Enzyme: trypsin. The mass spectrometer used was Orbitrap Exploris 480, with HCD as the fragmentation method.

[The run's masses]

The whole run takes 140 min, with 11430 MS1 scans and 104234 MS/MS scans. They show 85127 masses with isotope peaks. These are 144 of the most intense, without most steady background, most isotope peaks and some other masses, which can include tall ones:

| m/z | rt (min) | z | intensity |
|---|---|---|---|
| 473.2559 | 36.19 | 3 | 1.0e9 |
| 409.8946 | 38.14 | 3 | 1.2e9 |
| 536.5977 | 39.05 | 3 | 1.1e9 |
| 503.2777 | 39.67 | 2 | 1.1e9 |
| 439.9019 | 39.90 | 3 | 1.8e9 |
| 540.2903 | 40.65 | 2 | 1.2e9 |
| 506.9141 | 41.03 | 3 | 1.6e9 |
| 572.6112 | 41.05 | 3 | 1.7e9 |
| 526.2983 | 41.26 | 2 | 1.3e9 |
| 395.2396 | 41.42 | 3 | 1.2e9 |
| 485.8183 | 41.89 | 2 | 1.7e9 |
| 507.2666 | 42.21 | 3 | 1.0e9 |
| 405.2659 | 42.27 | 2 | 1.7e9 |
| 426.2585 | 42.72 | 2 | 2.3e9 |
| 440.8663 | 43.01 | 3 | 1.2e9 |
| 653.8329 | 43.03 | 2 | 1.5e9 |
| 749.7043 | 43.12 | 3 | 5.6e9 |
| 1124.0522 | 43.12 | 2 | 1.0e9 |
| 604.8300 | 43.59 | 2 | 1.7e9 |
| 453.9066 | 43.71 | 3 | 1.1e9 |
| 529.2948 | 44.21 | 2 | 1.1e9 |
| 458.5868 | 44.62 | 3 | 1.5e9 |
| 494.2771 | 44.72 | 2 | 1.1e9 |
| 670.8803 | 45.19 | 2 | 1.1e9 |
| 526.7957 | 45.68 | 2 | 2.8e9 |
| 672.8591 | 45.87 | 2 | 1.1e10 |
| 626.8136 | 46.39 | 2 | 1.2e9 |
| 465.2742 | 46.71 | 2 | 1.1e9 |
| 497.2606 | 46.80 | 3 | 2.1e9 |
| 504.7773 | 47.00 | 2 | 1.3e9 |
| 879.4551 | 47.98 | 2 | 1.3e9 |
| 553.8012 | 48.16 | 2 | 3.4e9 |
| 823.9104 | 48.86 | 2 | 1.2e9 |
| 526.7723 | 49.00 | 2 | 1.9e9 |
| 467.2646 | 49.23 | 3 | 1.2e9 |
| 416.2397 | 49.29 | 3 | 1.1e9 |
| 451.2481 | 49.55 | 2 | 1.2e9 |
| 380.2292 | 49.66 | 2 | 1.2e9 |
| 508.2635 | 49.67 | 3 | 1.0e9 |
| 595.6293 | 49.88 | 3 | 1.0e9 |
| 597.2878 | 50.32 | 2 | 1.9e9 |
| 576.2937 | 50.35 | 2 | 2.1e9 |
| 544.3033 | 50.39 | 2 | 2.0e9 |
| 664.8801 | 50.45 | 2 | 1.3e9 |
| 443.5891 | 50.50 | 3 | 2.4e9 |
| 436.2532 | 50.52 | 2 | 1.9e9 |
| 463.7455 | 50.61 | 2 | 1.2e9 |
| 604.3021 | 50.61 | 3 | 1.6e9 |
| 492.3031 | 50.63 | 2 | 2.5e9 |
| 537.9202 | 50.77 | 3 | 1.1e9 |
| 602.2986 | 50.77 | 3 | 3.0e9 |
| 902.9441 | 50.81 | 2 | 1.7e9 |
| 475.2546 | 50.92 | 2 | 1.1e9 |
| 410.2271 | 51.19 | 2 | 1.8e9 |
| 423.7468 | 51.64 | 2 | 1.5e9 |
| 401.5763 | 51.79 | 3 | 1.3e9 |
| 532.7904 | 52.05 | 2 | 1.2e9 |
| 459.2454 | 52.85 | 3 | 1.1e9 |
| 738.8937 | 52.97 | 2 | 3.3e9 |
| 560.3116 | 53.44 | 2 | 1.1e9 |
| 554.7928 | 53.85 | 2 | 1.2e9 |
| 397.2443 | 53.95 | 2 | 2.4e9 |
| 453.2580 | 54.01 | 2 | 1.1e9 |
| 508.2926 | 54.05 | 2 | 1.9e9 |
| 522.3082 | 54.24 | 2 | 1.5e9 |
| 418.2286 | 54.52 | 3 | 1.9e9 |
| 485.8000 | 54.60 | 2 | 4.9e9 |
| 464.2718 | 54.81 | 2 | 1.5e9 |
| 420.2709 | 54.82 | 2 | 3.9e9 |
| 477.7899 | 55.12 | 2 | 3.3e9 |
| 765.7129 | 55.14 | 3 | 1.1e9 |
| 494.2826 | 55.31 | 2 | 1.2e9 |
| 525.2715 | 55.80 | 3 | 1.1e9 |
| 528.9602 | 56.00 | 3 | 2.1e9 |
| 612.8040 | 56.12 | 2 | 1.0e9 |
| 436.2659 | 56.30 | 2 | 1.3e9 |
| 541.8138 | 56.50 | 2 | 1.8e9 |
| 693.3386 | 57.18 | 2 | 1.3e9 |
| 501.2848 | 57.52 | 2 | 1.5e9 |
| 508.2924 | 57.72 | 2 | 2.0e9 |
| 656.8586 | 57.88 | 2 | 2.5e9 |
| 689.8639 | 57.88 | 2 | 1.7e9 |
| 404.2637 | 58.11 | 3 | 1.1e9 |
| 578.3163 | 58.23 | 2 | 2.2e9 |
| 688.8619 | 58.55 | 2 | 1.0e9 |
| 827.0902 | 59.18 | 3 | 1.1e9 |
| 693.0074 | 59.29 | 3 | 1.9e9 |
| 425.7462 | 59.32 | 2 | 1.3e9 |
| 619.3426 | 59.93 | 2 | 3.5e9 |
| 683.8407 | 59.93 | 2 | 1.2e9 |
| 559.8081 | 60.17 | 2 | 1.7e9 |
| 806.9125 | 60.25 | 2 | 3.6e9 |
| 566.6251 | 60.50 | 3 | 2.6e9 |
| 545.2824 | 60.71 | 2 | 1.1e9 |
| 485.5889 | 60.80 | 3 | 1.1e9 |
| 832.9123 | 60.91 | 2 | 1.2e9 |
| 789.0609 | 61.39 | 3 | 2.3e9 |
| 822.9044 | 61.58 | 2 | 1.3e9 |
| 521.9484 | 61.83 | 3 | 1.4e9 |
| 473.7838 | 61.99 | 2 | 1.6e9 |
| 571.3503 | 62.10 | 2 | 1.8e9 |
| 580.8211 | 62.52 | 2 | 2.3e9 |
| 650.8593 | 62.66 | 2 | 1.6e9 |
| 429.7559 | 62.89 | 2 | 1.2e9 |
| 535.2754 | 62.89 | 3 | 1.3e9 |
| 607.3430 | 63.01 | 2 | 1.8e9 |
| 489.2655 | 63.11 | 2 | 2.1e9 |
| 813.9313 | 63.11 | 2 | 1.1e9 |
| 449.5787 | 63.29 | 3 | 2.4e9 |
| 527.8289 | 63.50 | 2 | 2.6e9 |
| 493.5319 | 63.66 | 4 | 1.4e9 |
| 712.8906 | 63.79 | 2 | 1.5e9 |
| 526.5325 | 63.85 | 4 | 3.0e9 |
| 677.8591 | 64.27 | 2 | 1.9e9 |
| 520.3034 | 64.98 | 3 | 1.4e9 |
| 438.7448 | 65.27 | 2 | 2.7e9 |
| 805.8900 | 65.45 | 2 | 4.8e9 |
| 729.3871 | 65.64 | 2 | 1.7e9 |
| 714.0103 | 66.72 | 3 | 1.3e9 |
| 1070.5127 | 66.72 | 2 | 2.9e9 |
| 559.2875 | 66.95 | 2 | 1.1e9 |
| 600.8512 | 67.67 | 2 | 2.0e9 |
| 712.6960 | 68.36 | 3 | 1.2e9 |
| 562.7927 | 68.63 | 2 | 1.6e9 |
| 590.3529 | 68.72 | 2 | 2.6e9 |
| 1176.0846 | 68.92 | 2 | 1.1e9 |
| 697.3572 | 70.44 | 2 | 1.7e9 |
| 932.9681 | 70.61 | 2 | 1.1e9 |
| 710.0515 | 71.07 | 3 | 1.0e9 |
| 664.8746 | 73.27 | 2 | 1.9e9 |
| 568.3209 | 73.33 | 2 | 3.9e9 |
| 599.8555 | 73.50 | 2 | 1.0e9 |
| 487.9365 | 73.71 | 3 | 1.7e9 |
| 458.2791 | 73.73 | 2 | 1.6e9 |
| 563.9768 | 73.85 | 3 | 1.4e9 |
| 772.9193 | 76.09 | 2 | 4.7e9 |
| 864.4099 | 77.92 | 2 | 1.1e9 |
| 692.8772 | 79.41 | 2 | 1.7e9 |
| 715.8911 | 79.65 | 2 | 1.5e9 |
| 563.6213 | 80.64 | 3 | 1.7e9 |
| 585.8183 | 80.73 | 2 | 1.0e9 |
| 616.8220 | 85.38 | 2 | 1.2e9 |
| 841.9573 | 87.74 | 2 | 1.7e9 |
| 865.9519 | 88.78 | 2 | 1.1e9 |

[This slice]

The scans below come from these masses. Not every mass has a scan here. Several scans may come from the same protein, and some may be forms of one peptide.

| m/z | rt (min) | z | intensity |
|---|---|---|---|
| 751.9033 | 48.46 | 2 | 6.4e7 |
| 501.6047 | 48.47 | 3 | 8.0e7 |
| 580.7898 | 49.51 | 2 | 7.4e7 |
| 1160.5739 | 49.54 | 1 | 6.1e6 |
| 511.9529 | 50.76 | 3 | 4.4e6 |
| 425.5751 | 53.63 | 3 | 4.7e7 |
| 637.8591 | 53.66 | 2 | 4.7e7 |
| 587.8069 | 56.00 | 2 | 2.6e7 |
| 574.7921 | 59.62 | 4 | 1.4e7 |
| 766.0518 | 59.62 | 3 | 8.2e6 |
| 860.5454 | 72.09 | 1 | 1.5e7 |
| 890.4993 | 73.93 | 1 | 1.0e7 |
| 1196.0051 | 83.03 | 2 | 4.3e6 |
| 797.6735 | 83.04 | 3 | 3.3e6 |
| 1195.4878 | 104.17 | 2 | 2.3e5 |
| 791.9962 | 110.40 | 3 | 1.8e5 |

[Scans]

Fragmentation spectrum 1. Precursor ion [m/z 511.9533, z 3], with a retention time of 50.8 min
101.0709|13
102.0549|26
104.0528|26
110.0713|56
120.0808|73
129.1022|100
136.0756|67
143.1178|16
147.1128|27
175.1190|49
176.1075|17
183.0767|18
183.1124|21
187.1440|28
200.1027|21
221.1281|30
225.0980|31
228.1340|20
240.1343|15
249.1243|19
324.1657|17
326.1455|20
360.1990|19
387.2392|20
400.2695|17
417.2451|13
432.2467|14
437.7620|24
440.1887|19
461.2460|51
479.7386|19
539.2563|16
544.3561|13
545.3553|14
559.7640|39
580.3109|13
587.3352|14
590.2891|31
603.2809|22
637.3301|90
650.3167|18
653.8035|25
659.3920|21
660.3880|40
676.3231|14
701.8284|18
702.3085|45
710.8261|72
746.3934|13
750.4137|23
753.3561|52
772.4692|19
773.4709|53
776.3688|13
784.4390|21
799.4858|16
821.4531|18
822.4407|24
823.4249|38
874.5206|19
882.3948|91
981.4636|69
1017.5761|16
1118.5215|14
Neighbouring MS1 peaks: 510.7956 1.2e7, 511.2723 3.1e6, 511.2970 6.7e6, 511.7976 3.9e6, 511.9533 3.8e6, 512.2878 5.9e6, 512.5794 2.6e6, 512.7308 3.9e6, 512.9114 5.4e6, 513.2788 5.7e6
Sequence: MKEKPVAIGYLER
Confidence: 99%
Other contenders: none in contention
Source protein: Bifunctional dihydroorotate dehydrogenase B NAD binding subunit/NADPH-dependent glutamate synthase (DWW10_22030, A0A412XTX7, Bacteroides intestinalis)
Ions assigned:
175.1190  y1
417.2451  y3
580.3109  y4
637.3301  y5
750.4137  y6
821.4531  y7
1017.5761  y9
784.4390  b7
102.0549  imm E
104.0528  imm M
136.0756  imm Y

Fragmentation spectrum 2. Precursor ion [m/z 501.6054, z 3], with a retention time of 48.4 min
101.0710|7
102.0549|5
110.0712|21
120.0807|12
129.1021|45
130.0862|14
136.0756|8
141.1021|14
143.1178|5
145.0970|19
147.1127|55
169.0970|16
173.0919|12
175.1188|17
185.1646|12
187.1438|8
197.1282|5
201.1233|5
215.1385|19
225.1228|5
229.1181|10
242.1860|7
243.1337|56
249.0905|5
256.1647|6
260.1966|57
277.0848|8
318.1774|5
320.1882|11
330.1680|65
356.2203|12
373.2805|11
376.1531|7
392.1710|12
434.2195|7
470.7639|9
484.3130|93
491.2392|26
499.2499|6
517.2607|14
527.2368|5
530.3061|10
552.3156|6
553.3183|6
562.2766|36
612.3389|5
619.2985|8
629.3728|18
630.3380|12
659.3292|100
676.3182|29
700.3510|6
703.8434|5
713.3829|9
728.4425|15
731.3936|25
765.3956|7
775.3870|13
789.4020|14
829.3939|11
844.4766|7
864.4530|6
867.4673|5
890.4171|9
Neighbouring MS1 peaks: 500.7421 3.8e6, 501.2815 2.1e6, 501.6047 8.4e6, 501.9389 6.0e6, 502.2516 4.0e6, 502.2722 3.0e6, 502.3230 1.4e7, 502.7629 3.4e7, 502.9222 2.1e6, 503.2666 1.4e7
Sequence: TLKETSALPAVC[Carbamidomethyl]GR
Confidence: 99%
Other contenders: none in contention
Source protein: Bifunctional dihydroorotate dehydrogenase B NAD binding subunit/NADPH-dependent glutamate synthase (DWW10_22030, A0A412XTX7, Bacteroides intestinalis)
Ions assigned:
175.1188  y1
392.1710  y3
491.2392  y4
562.2766  y5
659.3292  y6
330.1680  y6++
215.1385  b2
731.3936  b7
844.4766  b8
197.1282  b2-H2O
713.3829  b7-H2O
187.1438  a2
102.0549  imm E

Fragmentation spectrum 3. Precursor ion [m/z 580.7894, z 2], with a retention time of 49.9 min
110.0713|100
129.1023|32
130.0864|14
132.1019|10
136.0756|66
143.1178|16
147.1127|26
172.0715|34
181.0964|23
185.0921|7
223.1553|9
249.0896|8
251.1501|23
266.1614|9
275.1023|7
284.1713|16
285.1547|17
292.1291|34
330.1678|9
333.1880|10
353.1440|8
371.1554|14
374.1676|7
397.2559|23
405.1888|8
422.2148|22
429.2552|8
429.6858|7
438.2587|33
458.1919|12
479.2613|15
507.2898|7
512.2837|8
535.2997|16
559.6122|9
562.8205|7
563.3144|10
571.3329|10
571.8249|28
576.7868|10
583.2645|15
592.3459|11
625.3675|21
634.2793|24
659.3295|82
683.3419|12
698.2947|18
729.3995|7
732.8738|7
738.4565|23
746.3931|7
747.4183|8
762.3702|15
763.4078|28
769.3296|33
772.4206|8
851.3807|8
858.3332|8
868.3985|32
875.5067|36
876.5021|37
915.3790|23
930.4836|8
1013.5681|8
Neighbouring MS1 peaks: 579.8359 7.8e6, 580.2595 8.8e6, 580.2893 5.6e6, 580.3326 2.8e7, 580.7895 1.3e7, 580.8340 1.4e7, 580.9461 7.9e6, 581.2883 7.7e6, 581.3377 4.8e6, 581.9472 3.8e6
Sequence: ETSALPAVC[Carbamidomethyl]GR
Confidence: 90%
Other contenders: none in contention
Source protein: Bifunctional dihydroorotate dehydrogenase B NAD binding subunit/NADPH-dependent glutamate synthase (DWW10_22030, A0A412XTX7, Bacteroides intestinalis)
Ions assigned:
659.3295  y6
330.1678  y6++
772.4206  y7
930.4836  y9
371.1554  b4-H2O
Likely co-fragmented peptide: NGIHIIDLHK (2+, m/z 580.33): y1 147.1127, b2 172.0715, y2 284.1713, b3 285.1547, y3 397.2559, b4 422.2148, y4 512.2837, b5 535.2997, y5 625.3675, b7 763.4078, y7 875.5067

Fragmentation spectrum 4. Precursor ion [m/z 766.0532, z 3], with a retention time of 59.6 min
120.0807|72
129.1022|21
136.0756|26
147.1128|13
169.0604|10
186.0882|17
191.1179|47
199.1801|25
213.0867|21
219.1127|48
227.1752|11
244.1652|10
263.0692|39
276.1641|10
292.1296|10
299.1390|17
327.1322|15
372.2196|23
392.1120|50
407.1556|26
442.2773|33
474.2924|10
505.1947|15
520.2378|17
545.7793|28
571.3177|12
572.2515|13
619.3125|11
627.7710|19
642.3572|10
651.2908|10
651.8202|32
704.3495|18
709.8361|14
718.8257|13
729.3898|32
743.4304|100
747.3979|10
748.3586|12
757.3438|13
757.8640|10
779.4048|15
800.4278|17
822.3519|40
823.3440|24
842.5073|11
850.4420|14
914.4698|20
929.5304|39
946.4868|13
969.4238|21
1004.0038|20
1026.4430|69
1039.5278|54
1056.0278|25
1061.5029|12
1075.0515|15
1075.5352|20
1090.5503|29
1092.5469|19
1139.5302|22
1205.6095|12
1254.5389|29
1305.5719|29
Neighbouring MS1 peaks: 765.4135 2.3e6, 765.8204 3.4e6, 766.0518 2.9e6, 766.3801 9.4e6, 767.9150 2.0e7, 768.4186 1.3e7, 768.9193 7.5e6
Sequence: FAADYERESGQISVPEIKEK
Confidence: 99%
Other contenders: none in contention
Source protein: Bifunctional dihydroorotate dehydrogenase B NAD binding subunit/NADPH-dependent glutamate synthase (DWW10_22030, A0A412XTX7, Bacteroides intestinalis)
Ions assigned:
147.1128  y1
743.4304  y6
372.2196  y6++
842.5073  y7
929.5304  y8
800.4278  y14++
946.4868  y16++
1004.0038  y17++
1039.5278  y18++
1075.0515  y19++
219.1127  b2
1254.5389  b11
627.7710  b11++
1075.5352  b19++
129.1022  y1-H2O
718.8257  b13-H2O++
191.1179  a2
120.0807  imm F
136.0756  imm Y
Likely co-fragmented peptide: ILDEM[Oxidation]NASAEPVRA (2+, m/z 766.38): b2 227.1752, y4 442.2773, y5 571.3177, y6 642.3572, y7 729.3898, y9 914.4698, y10 1061.5029, y12 1305.5719

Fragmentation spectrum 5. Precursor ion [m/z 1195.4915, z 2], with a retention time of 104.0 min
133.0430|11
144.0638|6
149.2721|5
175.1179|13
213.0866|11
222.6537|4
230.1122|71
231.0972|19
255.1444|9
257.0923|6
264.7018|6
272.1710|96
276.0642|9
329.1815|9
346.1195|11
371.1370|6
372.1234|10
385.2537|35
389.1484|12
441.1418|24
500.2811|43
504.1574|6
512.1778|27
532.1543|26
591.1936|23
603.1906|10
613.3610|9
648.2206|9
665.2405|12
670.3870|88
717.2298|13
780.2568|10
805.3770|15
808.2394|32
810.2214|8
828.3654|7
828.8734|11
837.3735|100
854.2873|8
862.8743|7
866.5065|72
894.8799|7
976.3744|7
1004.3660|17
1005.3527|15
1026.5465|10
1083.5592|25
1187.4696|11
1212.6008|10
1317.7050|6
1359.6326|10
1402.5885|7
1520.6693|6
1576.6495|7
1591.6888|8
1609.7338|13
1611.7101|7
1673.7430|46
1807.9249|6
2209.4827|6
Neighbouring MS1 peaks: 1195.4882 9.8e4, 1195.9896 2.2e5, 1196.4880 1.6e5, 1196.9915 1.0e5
Sequence: C[Pyro-carbamidomethyl]LDC[Carbamidomethyl]ANPGC[Carbamidomethyl]M[Oxidation]EGC[Carbamidomethyl]PVGIDIPR
Confidence: 75%
Other contenders: none in contention
Source protein: Bifunctional dihydroorotate dehydrogenase B NAD binding subunit/NADPH-dependent glutamate synthase (DWW10_22030, A0A412XTX7, Bacteroides intestinalis), if the peptide is right
Ions assigned:
175.1179  y1
272.1710  y2
385.2537  y3
500.2811  y4
613.3610  y5
670.3870  y6
866.5065  y8
1026.5465  y9
1083.5592  y10
1212.6008  y11
1359.6326  y12
1673.7430  y15
837.3735  y15++
257.0923  b2
372.1234  b3
532.1543  b4
603.1906  b5
717.2298  b6
255.1444  y2-NH3
1609.7338  y15-CH4SO
805.3770  y15-CH4SO++
828.3654  y15-H2O++
854.2873  b8-NH3
504.1574  a4
276.0642  internal DC[Carbamidomethyl]
346.1195  internal C[Carbamidomethyl]AN
389.1484  internal LDC[Carbamidomethyl]
133.0430  imm C(cam)
828.8734  y15-H2O++ M+1

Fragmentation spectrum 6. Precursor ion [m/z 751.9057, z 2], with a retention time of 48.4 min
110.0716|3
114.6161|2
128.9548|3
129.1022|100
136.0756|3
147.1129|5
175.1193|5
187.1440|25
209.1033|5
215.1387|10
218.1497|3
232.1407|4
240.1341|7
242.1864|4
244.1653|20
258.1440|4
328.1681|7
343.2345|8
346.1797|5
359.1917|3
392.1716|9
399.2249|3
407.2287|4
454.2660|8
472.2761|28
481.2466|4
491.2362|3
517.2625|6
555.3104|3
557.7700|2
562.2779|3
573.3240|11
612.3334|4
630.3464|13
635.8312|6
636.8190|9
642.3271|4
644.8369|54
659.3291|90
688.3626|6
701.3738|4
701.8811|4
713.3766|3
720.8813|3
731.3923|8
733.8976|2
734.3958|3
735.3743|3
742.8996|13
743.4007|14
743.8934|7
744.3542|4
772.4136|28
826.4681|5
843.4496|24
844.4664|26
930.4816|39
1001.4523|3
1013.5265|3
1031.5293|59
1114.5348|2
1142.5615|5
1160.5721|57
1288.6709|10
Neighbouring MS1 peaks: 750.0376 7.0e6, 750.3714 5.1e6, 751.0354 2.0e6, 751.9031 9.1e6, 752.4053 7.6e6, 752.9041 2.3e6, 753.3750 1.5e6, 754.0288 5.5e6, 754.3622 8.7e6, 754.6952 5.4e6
The same neutral mass as scan 2, at another charge and at about the same time. Recurring here: that scan's b2, b7, y1, y3, y4, y5 and y6.
Sequence: TLKETSALPAVC[Carbamidomethyl]GR
Confidence: 99%
Other contenders: none in contention
Source protein: Bifunctional dihydroorotate dehydrogenase B NAD binding subunit/NADPH-dependent glutamate synthase (DWW10_22030, A0A412XTX7, Bacteroides intestinalis)
Ions assigned:
175.1193  y1
232.1407  y2
392.1716  y3
491.2362  y4
562.2779  y5
659.3291  y6
772.4136  y7
843.4496  y8
930.4816  y9
1031.5293  y10
1160.5721  y11
1288.6709  y12
644.8369  y12++
701.3738  y13++
215.1387  b2
343.2345  b3
472.2761  b4
573.3240  b5
731.3923  b7
1013.5265  y10-H2O
1142.5615  y11-H2O
635.8312  y12-H2O++
454.2660  b4-H2O
555.3104  b5-H2O
713.3766  b7-H2O
826.4681  b8-H2O
187.1440  a2
742.8996  p-H2O++
240.1341  internal KE-H2O
242.1864  internal LK
258.1440  internal KE
359.1917  internal KET
701.8811  y13++ M+1
743.4007  p-H2O++ M+1

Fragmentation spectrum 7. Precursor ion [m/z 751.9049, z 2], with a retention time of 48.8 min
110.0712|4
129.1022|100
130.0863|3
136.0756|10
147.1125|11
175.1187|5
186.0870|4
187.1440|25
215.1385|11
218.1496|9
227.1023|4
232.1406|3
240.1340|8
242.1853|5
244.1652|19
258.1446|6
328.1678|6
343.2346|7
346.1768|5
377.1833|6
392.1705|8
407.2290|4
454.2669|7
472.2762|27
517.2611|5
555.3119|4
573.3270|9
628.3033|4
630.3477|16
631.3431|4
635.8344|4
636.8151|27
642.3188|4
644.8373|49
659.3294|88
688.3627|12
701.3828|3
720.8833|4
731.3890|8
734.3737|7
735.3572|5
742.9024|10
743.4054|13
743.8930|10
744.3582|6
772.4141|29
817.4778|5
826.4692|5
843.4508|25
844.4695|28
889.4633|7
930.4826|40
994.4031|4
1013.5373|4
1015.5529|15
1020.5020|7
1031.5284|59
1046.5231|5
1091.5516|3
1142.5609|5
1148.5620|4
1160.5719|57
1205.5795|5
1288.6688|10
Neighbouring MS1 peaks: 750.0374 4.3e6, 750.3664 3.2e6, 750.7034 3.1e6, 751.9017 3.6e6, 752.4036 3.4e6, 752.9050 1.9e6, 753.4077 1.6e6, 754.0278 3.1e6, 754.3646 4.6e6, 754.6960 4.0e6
Same neutral mass as scan 2, in a different charge state and at about the same time. Shared peaks include scan 2's b2, b7, b8, y1, y3 and y6.
Sequence: TLKETSALPAVC[Carbamidomethyl]GR
Confidence: 99%
Other contenders: none in contention
Source protein: Bifunctional dihydroorotate dehydrogenase B NAD binding subunit/NADPH-dependent glutamate synthase (DWW10_22030, A0A412XTX7, Bacteroides intestinalis)
Ions assigned:
175.1187  y1
232.1406  y2
392.1705  y3
659.3294  y6
772.4141  y7
843.4508  y8
930.4826  y9
1031.5284  y10
1160.5719  y11
1288.6688  y12
644.8373  y12++
701.3828  y13++
215.1385  b2
343.2346  b3
472.2762  b4
573.3270  b5
731.3890  b7
844.4695  b8
1142.5609  y11-H2O
635.8344  y12-H2O++
454.2669  b4-H2O
555.3119  b5-H2O
826.4692  b8-H2O
187.1440  a2
742.9024  p-H2O++
240.1340  internal KE-H2O
242.1853  internal LK
258.1446  internal KE
743.4054  p-H2O++ M+1

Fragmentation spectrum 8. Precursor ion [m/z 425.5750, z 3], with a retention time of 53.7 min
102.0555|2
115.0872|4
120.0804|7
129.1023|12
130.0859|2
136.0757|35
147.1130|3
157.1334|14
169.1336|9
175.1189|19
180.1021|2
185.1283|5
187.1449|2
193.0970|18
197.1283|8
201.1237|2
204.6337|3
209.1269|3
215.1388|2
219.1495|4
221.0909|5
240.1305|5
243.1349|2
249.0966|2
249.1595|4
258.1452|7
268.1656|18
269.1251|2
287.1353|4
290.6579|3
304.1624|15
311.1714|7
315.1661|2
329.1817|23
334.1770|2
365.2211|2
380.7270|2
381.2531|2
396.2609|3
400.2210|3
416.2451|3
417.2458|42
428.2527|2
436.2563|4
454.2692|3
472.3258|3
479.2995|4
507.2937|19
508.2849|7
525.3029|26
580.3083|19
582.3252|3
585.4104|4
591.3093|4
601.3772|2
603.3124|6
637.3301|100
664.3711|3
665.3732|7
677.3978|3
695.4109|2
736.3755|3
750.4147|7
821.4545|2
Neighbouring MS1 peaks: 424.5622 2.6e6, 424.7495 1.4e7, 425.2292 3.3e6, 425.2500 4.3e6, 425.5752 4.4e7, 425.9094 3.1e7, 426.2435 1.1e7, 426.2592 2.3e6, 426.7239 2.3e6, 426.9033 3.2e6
Relative to scan 1, this peptide measures about 259.13 Da lighter. The peaks in common include scan 1's y1, y3, y4, y5, y6 and y7. Shifted by that mass: that scan's b7 to 525.3029 (b5 here).
Sequence: EKPVAIGYLER
Confidence: 99%
Other contenders: none in contention
Source protein: Bifunctional dihydroorotate dehydrogenase B NAD binding subunit/NADPH-dependent glutamate synthase (DWW10_22030, A0A412XTX7, Bacteroides intestinalis)
Ions assigned:
175.1189  y1
304.1624  y2
417.2458  y3
209.1269  y3++
580.3083  y4
290.6579  y4++
637.3301  y5
750.4147  y6
821.4545  y7
258.1452  b2
454.2692  b4
525.3029  b5
695.4109  b7
287.1353  y2-NH3
400.2210  y3-NH3
436.2563  b4-H2O
507.2937  b5-H2O
677.3978  b7-H2O
102.0555  a1
157.1334  internal AI-CO
169.1336  internal PV-CO
185.1283  internal AI
193.0970  internal GY-CO
197.1283  internal PV
215.1388  internal LE-CO
221.0909  internal GY
243.1349  internal LE
268.1656  internal PVA
334.1770  internal IGY
381.2531  internal PVAI
396.2609  internal KPVA
136.0757  imm Y

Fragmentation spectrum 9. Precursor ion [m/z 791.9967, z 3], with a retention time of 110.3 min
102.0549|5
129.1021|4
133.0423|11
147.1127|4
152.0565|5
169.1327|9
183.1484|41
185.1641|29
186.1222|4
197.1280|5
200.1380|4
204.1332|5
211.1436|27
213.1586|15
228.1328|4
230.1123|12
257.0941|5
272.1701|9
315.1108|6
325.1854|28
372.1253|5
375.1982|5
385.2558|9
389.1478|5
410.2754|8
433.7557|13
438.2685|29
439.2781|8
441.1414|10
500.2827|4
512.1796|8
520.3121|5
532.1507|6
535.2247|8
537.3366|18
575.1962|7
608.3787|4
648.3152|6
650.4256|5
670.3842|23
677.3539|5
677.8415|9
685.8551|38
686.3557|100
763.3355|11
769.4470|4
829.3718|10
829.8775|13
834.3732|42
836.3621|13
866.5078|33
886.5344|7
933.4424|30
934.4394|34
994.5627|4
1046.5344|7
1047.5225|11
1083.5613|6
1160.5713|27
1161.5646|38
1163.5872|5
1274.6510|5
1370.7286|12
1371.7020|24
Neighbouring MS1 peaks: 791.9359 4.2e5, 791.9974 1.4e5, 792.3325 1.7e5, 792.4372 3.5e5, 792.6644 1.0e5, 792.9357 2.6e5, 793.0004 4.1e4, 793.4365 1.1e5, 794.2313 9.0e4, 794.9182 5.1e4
Sequence: C[Pyro-carbamidomethyl]LDC[Carbamidomethyl]ANPGC[Carbamidomethyl]MEGC[Carbamidomethyl]PVGIDIPR
Confidence: 40%
Other contenders: none in contention
Source protein: Bifunctional dihydroorotate dehydrogenase B NAD binding subunit/NADPH-dependent glutamate synthase (DWW10_22030, A0A412XTX7, Bacteroides intestinalis), if the peptide is right
Ions assigned:
272.1701  y2
385.2558  y3
500.2827  y4
670.3842  y6
769.4470  y7
866.5078  y8
433.7557  y8++
1083.5613  y10
829.3718  y15++
257.0941  b2
372.1253  b3
532.1507  b4
102.0549  imm E
133.0423  imm C(cam)
829.8775  y15++ M+1

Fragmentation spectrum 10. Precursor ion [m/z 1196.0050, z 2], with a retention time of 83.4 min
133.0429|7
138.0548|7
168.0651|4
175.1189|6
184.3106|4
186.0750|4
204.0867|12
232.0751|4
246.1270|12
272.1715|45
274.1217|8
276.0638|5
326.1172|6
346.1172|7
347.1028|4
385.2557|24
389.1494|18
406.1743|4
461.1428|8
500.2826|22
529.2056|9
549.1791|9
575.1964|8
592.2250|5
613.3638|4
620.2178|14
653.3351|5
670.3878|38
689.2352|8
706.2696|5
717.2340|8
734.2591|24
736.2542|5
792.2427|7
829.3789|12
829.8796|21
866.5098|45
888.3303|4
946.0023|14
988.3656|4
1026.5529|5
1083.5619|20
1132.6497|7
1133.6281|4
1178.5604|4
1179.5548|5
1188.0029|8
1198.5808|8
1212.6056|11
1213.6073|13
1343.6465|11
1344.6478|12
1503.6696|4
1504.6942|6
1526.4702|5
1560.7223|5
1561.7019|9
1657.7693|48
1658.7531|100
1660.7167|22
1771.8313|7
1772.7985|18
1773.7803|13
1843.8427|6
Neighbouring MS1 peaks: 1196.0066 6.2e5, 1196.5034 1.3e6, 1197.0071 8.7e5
Sequence: C[Carbamidomethyl]LDC[Carbamidomethyl]ANPGC[Carbamidomethyl]MEGC[Carbamidomethyl]PVGIDIPR
Confidence: 99%
Other contenders: none in contention
Source protein: Bifunctional dihydroorotate dehydrogenase B NAD binding subunit/NADPH-dependent glutamate synthase (DWW10_22030, A0A412XTX7, Bacteroides intestinalis)
Ions assigned:
175.1189  y1
272.1715  y2
385.2557  y3
500.2826  y4
613.3638  y5
670.3878  y6
866.5098  y8
1083.5619  y10
1212.6056  y11
1343.6465  y12
1503.6696  y13
829.3789  y15++
274.1217  b2
389.1494  b3
549.1791  b4
620.2178  b5
734.2591  b6
888.3303  b8
717.2340  b6-NH3
133.0429  a1
246.1270  a2
592.2250  a5
706.2696  a6
232.0751  internal C[Carbamidomethyl]A
276.0638  internal DC[Carbamidomethyl]
346.1172  internal C[Carbamidomethyl]AN
347.1028  internal DC[Carbamidomethyl]A
461.1428  internal DC[Carbamidomethyl]AN
575.1964  internal PGC[Carbamidomethyl]ME
829.8796  y15++ M+1
1213.6073  y11 M+1
1344.6478  y12 M+1

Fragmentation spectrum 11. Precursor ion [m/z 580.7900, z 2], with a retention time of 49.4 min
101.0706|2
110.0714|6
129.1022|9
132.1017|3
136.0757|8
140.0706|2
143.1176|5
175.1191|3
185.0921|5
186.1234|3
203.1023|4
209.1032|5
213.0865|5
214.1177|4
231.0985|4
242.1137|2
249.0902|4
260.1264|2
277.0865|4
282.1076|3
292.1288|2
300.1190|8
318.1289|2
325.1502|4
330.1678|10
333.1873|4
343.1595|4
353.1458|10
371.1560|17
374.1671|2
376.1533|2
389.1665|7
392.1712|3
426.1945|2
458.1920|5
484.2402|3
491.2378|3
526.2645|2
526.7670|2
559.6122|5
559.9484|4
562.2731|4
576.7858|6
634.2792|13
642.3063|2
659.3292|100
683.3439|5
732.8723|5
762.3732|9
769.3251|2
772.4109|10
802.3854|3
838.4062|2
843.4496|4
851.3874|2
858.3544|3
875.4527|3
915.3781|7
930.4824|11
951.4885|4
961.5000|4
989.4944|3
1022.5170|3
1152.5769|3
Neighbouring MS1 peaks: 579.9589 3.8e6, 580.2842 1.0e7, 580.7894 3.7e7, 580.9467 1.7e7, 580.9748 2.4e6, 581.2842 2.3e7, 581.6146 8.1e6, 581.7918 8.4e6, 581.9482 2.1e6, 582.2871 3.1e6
The same precursor as scan 3 and at about the same time. The peaks in common include that scan's y6, y6++, y7 and y9.
Sequence: ETSALPAVC[Carbamidomethyl]GR
Confidence: 99%
Other contenders: none in contention
Source protein: Bifunctional dihydroorotate dehydrogenase B NAD binding subunit/NADPH-dependent glutamate synthase (DWW10_22030, A0A412XTX7, Bacteroides intestinalis)
Ions assigned:
175.1191  y1
392.1712  y3
491.2378  y4
562.2731  y5
659.3292  y6
330.1678  y6++
772.4109  y7
843.4496  y8
930.4824  y9
231.0985  b2
318.1289  b3
389.1665  b4
642.3063  y6-NH3
213.0865  b2-H2O
300.1190  b3-H2O
371.1560  b4-H2O
484.2402  b5-H2O
203.1023  a2
242.1137  internal TSA-H2O
260.1264  internal TSA
Likely co-fragmented peptide: M[Oxidation]EVNVYNIKGEDTGR (3+, m/z 580.94): b2 277.0865, y3 333.1873, b3 376.1533, y6 634.2792, y7 762.3732, y8 875.4527, y9 989.4944

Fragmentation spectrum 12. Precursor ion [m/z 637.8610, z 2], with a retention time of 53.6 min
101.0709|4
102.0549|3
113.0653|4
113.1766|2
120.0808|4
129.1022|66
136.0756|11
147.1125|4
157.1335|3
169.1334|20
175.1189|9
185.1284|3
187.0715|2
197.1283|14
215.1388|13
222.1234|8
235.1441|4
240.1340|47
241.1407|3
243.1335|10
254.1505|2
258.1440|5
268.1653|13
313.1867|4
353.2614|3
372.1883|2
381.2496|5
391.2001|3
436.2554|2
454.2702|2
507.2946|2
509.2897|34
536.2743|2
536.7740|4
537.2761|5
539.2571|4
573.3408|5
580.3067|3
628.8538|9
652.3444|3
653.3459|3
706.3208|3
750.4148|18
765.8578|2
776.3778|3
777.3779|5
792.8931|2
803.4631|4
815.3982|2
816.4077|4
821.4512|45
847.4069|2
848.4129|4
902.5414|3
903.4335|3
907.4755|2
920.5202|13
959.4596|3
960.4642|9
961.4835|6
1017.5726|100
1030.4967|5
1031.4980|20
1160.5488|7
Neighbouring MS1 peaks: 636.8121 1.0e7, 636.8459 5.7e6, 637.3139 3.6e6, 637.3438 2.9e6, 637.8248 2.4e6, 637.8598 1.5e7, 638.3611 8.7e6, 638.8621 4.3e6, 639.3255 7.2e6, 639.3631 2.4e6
The same neutral mass as scan 8, at another charge and at about the same time. Recurring here: that scan's b2, b4, y1, y4, y6 and y7.
Sequence: EKPVAIGYLER
Confidence: 99%
Other contenders: none in contention
Source protein: Bifunctional dihydroorotate dehydrogenase B NAD binding subunit/NADPH-dependent glutamate synthase (DWW10_22030, A0A412XTX7, Bacteroides intestinalis)
Ions assigned:
175.1189  y1
580.3067  y4
750.4148  y6
821.4512  y7
920.5202  y8
1017.5726  y9
509.2897  y9++
573.3408  y10++
258.1440  b2
454.2702  b4
240.1340  b2-H2O
436.2554  b4-H2O
507.2946  b5-H2O
254.1505  b5-H2O++
102.0549  a1
628.8538  p-H2O++
157.1335  internal AI-CO
169.1334  internal PV-CO
185.1284  internal AI
197.1283  internal PV
268.1653  internal PVA
381.2496  internal PVAI
136.0756  imm Y
Likely co-fragmented peptide: IEAGSYIYNSR (2+, m/z 636.81): b2 243.1335, y4 539.2571, y5 652.3444, y8 959.4596, y9 1030.4967

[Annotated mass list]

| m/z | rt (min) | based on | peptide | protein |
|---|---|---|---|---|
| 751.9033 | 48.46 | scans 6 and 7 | TLKETSALPAVC[Carbamidomethyl]GR | Bifunctional dihydroorotate dehydrogenase B NAD binding subunit/NADPH-dependent glutamate synthase (A0A412XTX7) |
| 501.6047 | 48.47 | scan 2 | TLKETSALPAVC[Carbamidomethyl]GR | Bifunctional dihydroorotate dehydrogenase B NAD binding subunit/NADPH-dependent glutamate synthase (A0A412XTX7) |
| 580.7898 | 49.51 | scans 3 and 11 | ETSALPAVC[Carbamidomethyl]GR | Bifunctional dihydroorotate dehydrogenase B NAD binding subunit/NADPH-dependent glutamate synthase (A0A412XTX7) |
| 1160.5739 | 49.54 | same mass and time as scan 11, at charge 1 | ETSALPAVC[Carbamidomethyl]GR | Bifunctional dihydroorotate dehydrogenase B NAD binding subunit/NADPH-dependent glutamate synthase (A0A412XTX7) |
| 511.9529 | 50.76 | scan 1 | MKEKPVAIGYLER | Bifunctional dihydroorotate dehydrogenase B NAD binding subunit/NADPH-dependent glutamate synthase (A0A412XTX7) |
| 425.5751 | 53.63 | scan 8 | EKPVAIGYLER | Bifunctional dihydroorotate dehydrogenase B NAD binding subunit/NADPH-dependent glutamate synthase (A0A412XTX7) |
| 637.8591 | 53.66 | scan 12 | EKPVAIGYLER | Bifunctional dihydroorotate dehydrogenase B NAD binding subunit/NADPH-dependent glutamate synthase (A0A412XTX7) |
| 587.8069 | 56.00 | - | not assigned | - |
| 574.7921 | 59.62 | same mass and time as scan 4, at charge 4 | FAADYERESGQISVPEIKEK | Bifunctional dihydroorotate dehydrogenase B NAD binding subunit/NADPH-dependent glutamate synthase (A0A412XTX7) |
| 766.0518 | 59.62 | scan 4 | FAADYERESGQISVPEIKEK | Bifunctional dihydroorotate dehydrogenase B NAD binding subunit/NADPH-dependent glutamate synthase (A0A412XTX7) |
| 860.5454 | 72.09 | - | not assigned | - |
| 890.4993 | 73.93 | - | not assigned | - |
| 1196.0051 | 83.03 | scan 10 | C[Carbamidomethyl]LDC[Carbamidomethyl]ANPGC[Carbamidomethyl]MEGC[Carbamidomethyl]PVGIDIPR | Bifunctional dihydroorotate dehydrogenase B NAD binding subunit/NADPH-dependent glutamate synthase (A0A412XTX7) |
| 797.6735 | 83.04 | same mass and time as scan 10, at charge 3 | C[Carbamidomethyl]LDC[Carbamidomethyl]ANPGC[Carbamidomethyl]MEGC[Carbamidomethyl]PVGIDIPR | Bifunctional dihydroorotate dehydrogenase B NAD binding subunit/NADPH-dependent glutamate synthase (A0A412XTX7) |
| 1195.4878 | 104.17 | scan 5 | C[Pyro-carbamidomethyl]LDC[Carbamidomethyl]ANPGC[Carbamidomethyl]M[Oxidation]EGC[Carbamidomethyl]PVGIDIPR (uncertain) | Bifunctional dihydroorotate dehydrogenase B NAD binding subunit/NADPH-dependent glutamate synthase (A0A412XTX7), if the peptide is right |
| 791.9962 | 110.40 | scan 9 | C[Pyro-carbamidomethyl]LDC[Carbamidomethyl]ANPGC[Carbamidomethyl]MEGC[Carbamidomethyl]PVGIDIPR (only a guess) | Bifunctional dihydroorotate dehydrogenase B NAD binding subunit/NADPH-dependent glutamate synthase (A0A412XTX7), if the peptide is right |

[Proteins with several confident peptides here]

- Scans 1, 2, 3, 4, 6, 7, 8, 10, 11 and 12: 6 peptides of Bifunctional dihydroorotate dehydrogenase B NAD binding subunit/NADPH-dependent glutamate synthase (DWW10_22030, A0A412XTX7, Bacteroides intestinalis). These scans cover residues 348-368, 384-397 and 414-446 of its 768 residues. Scans 5 and 9 may belong here too.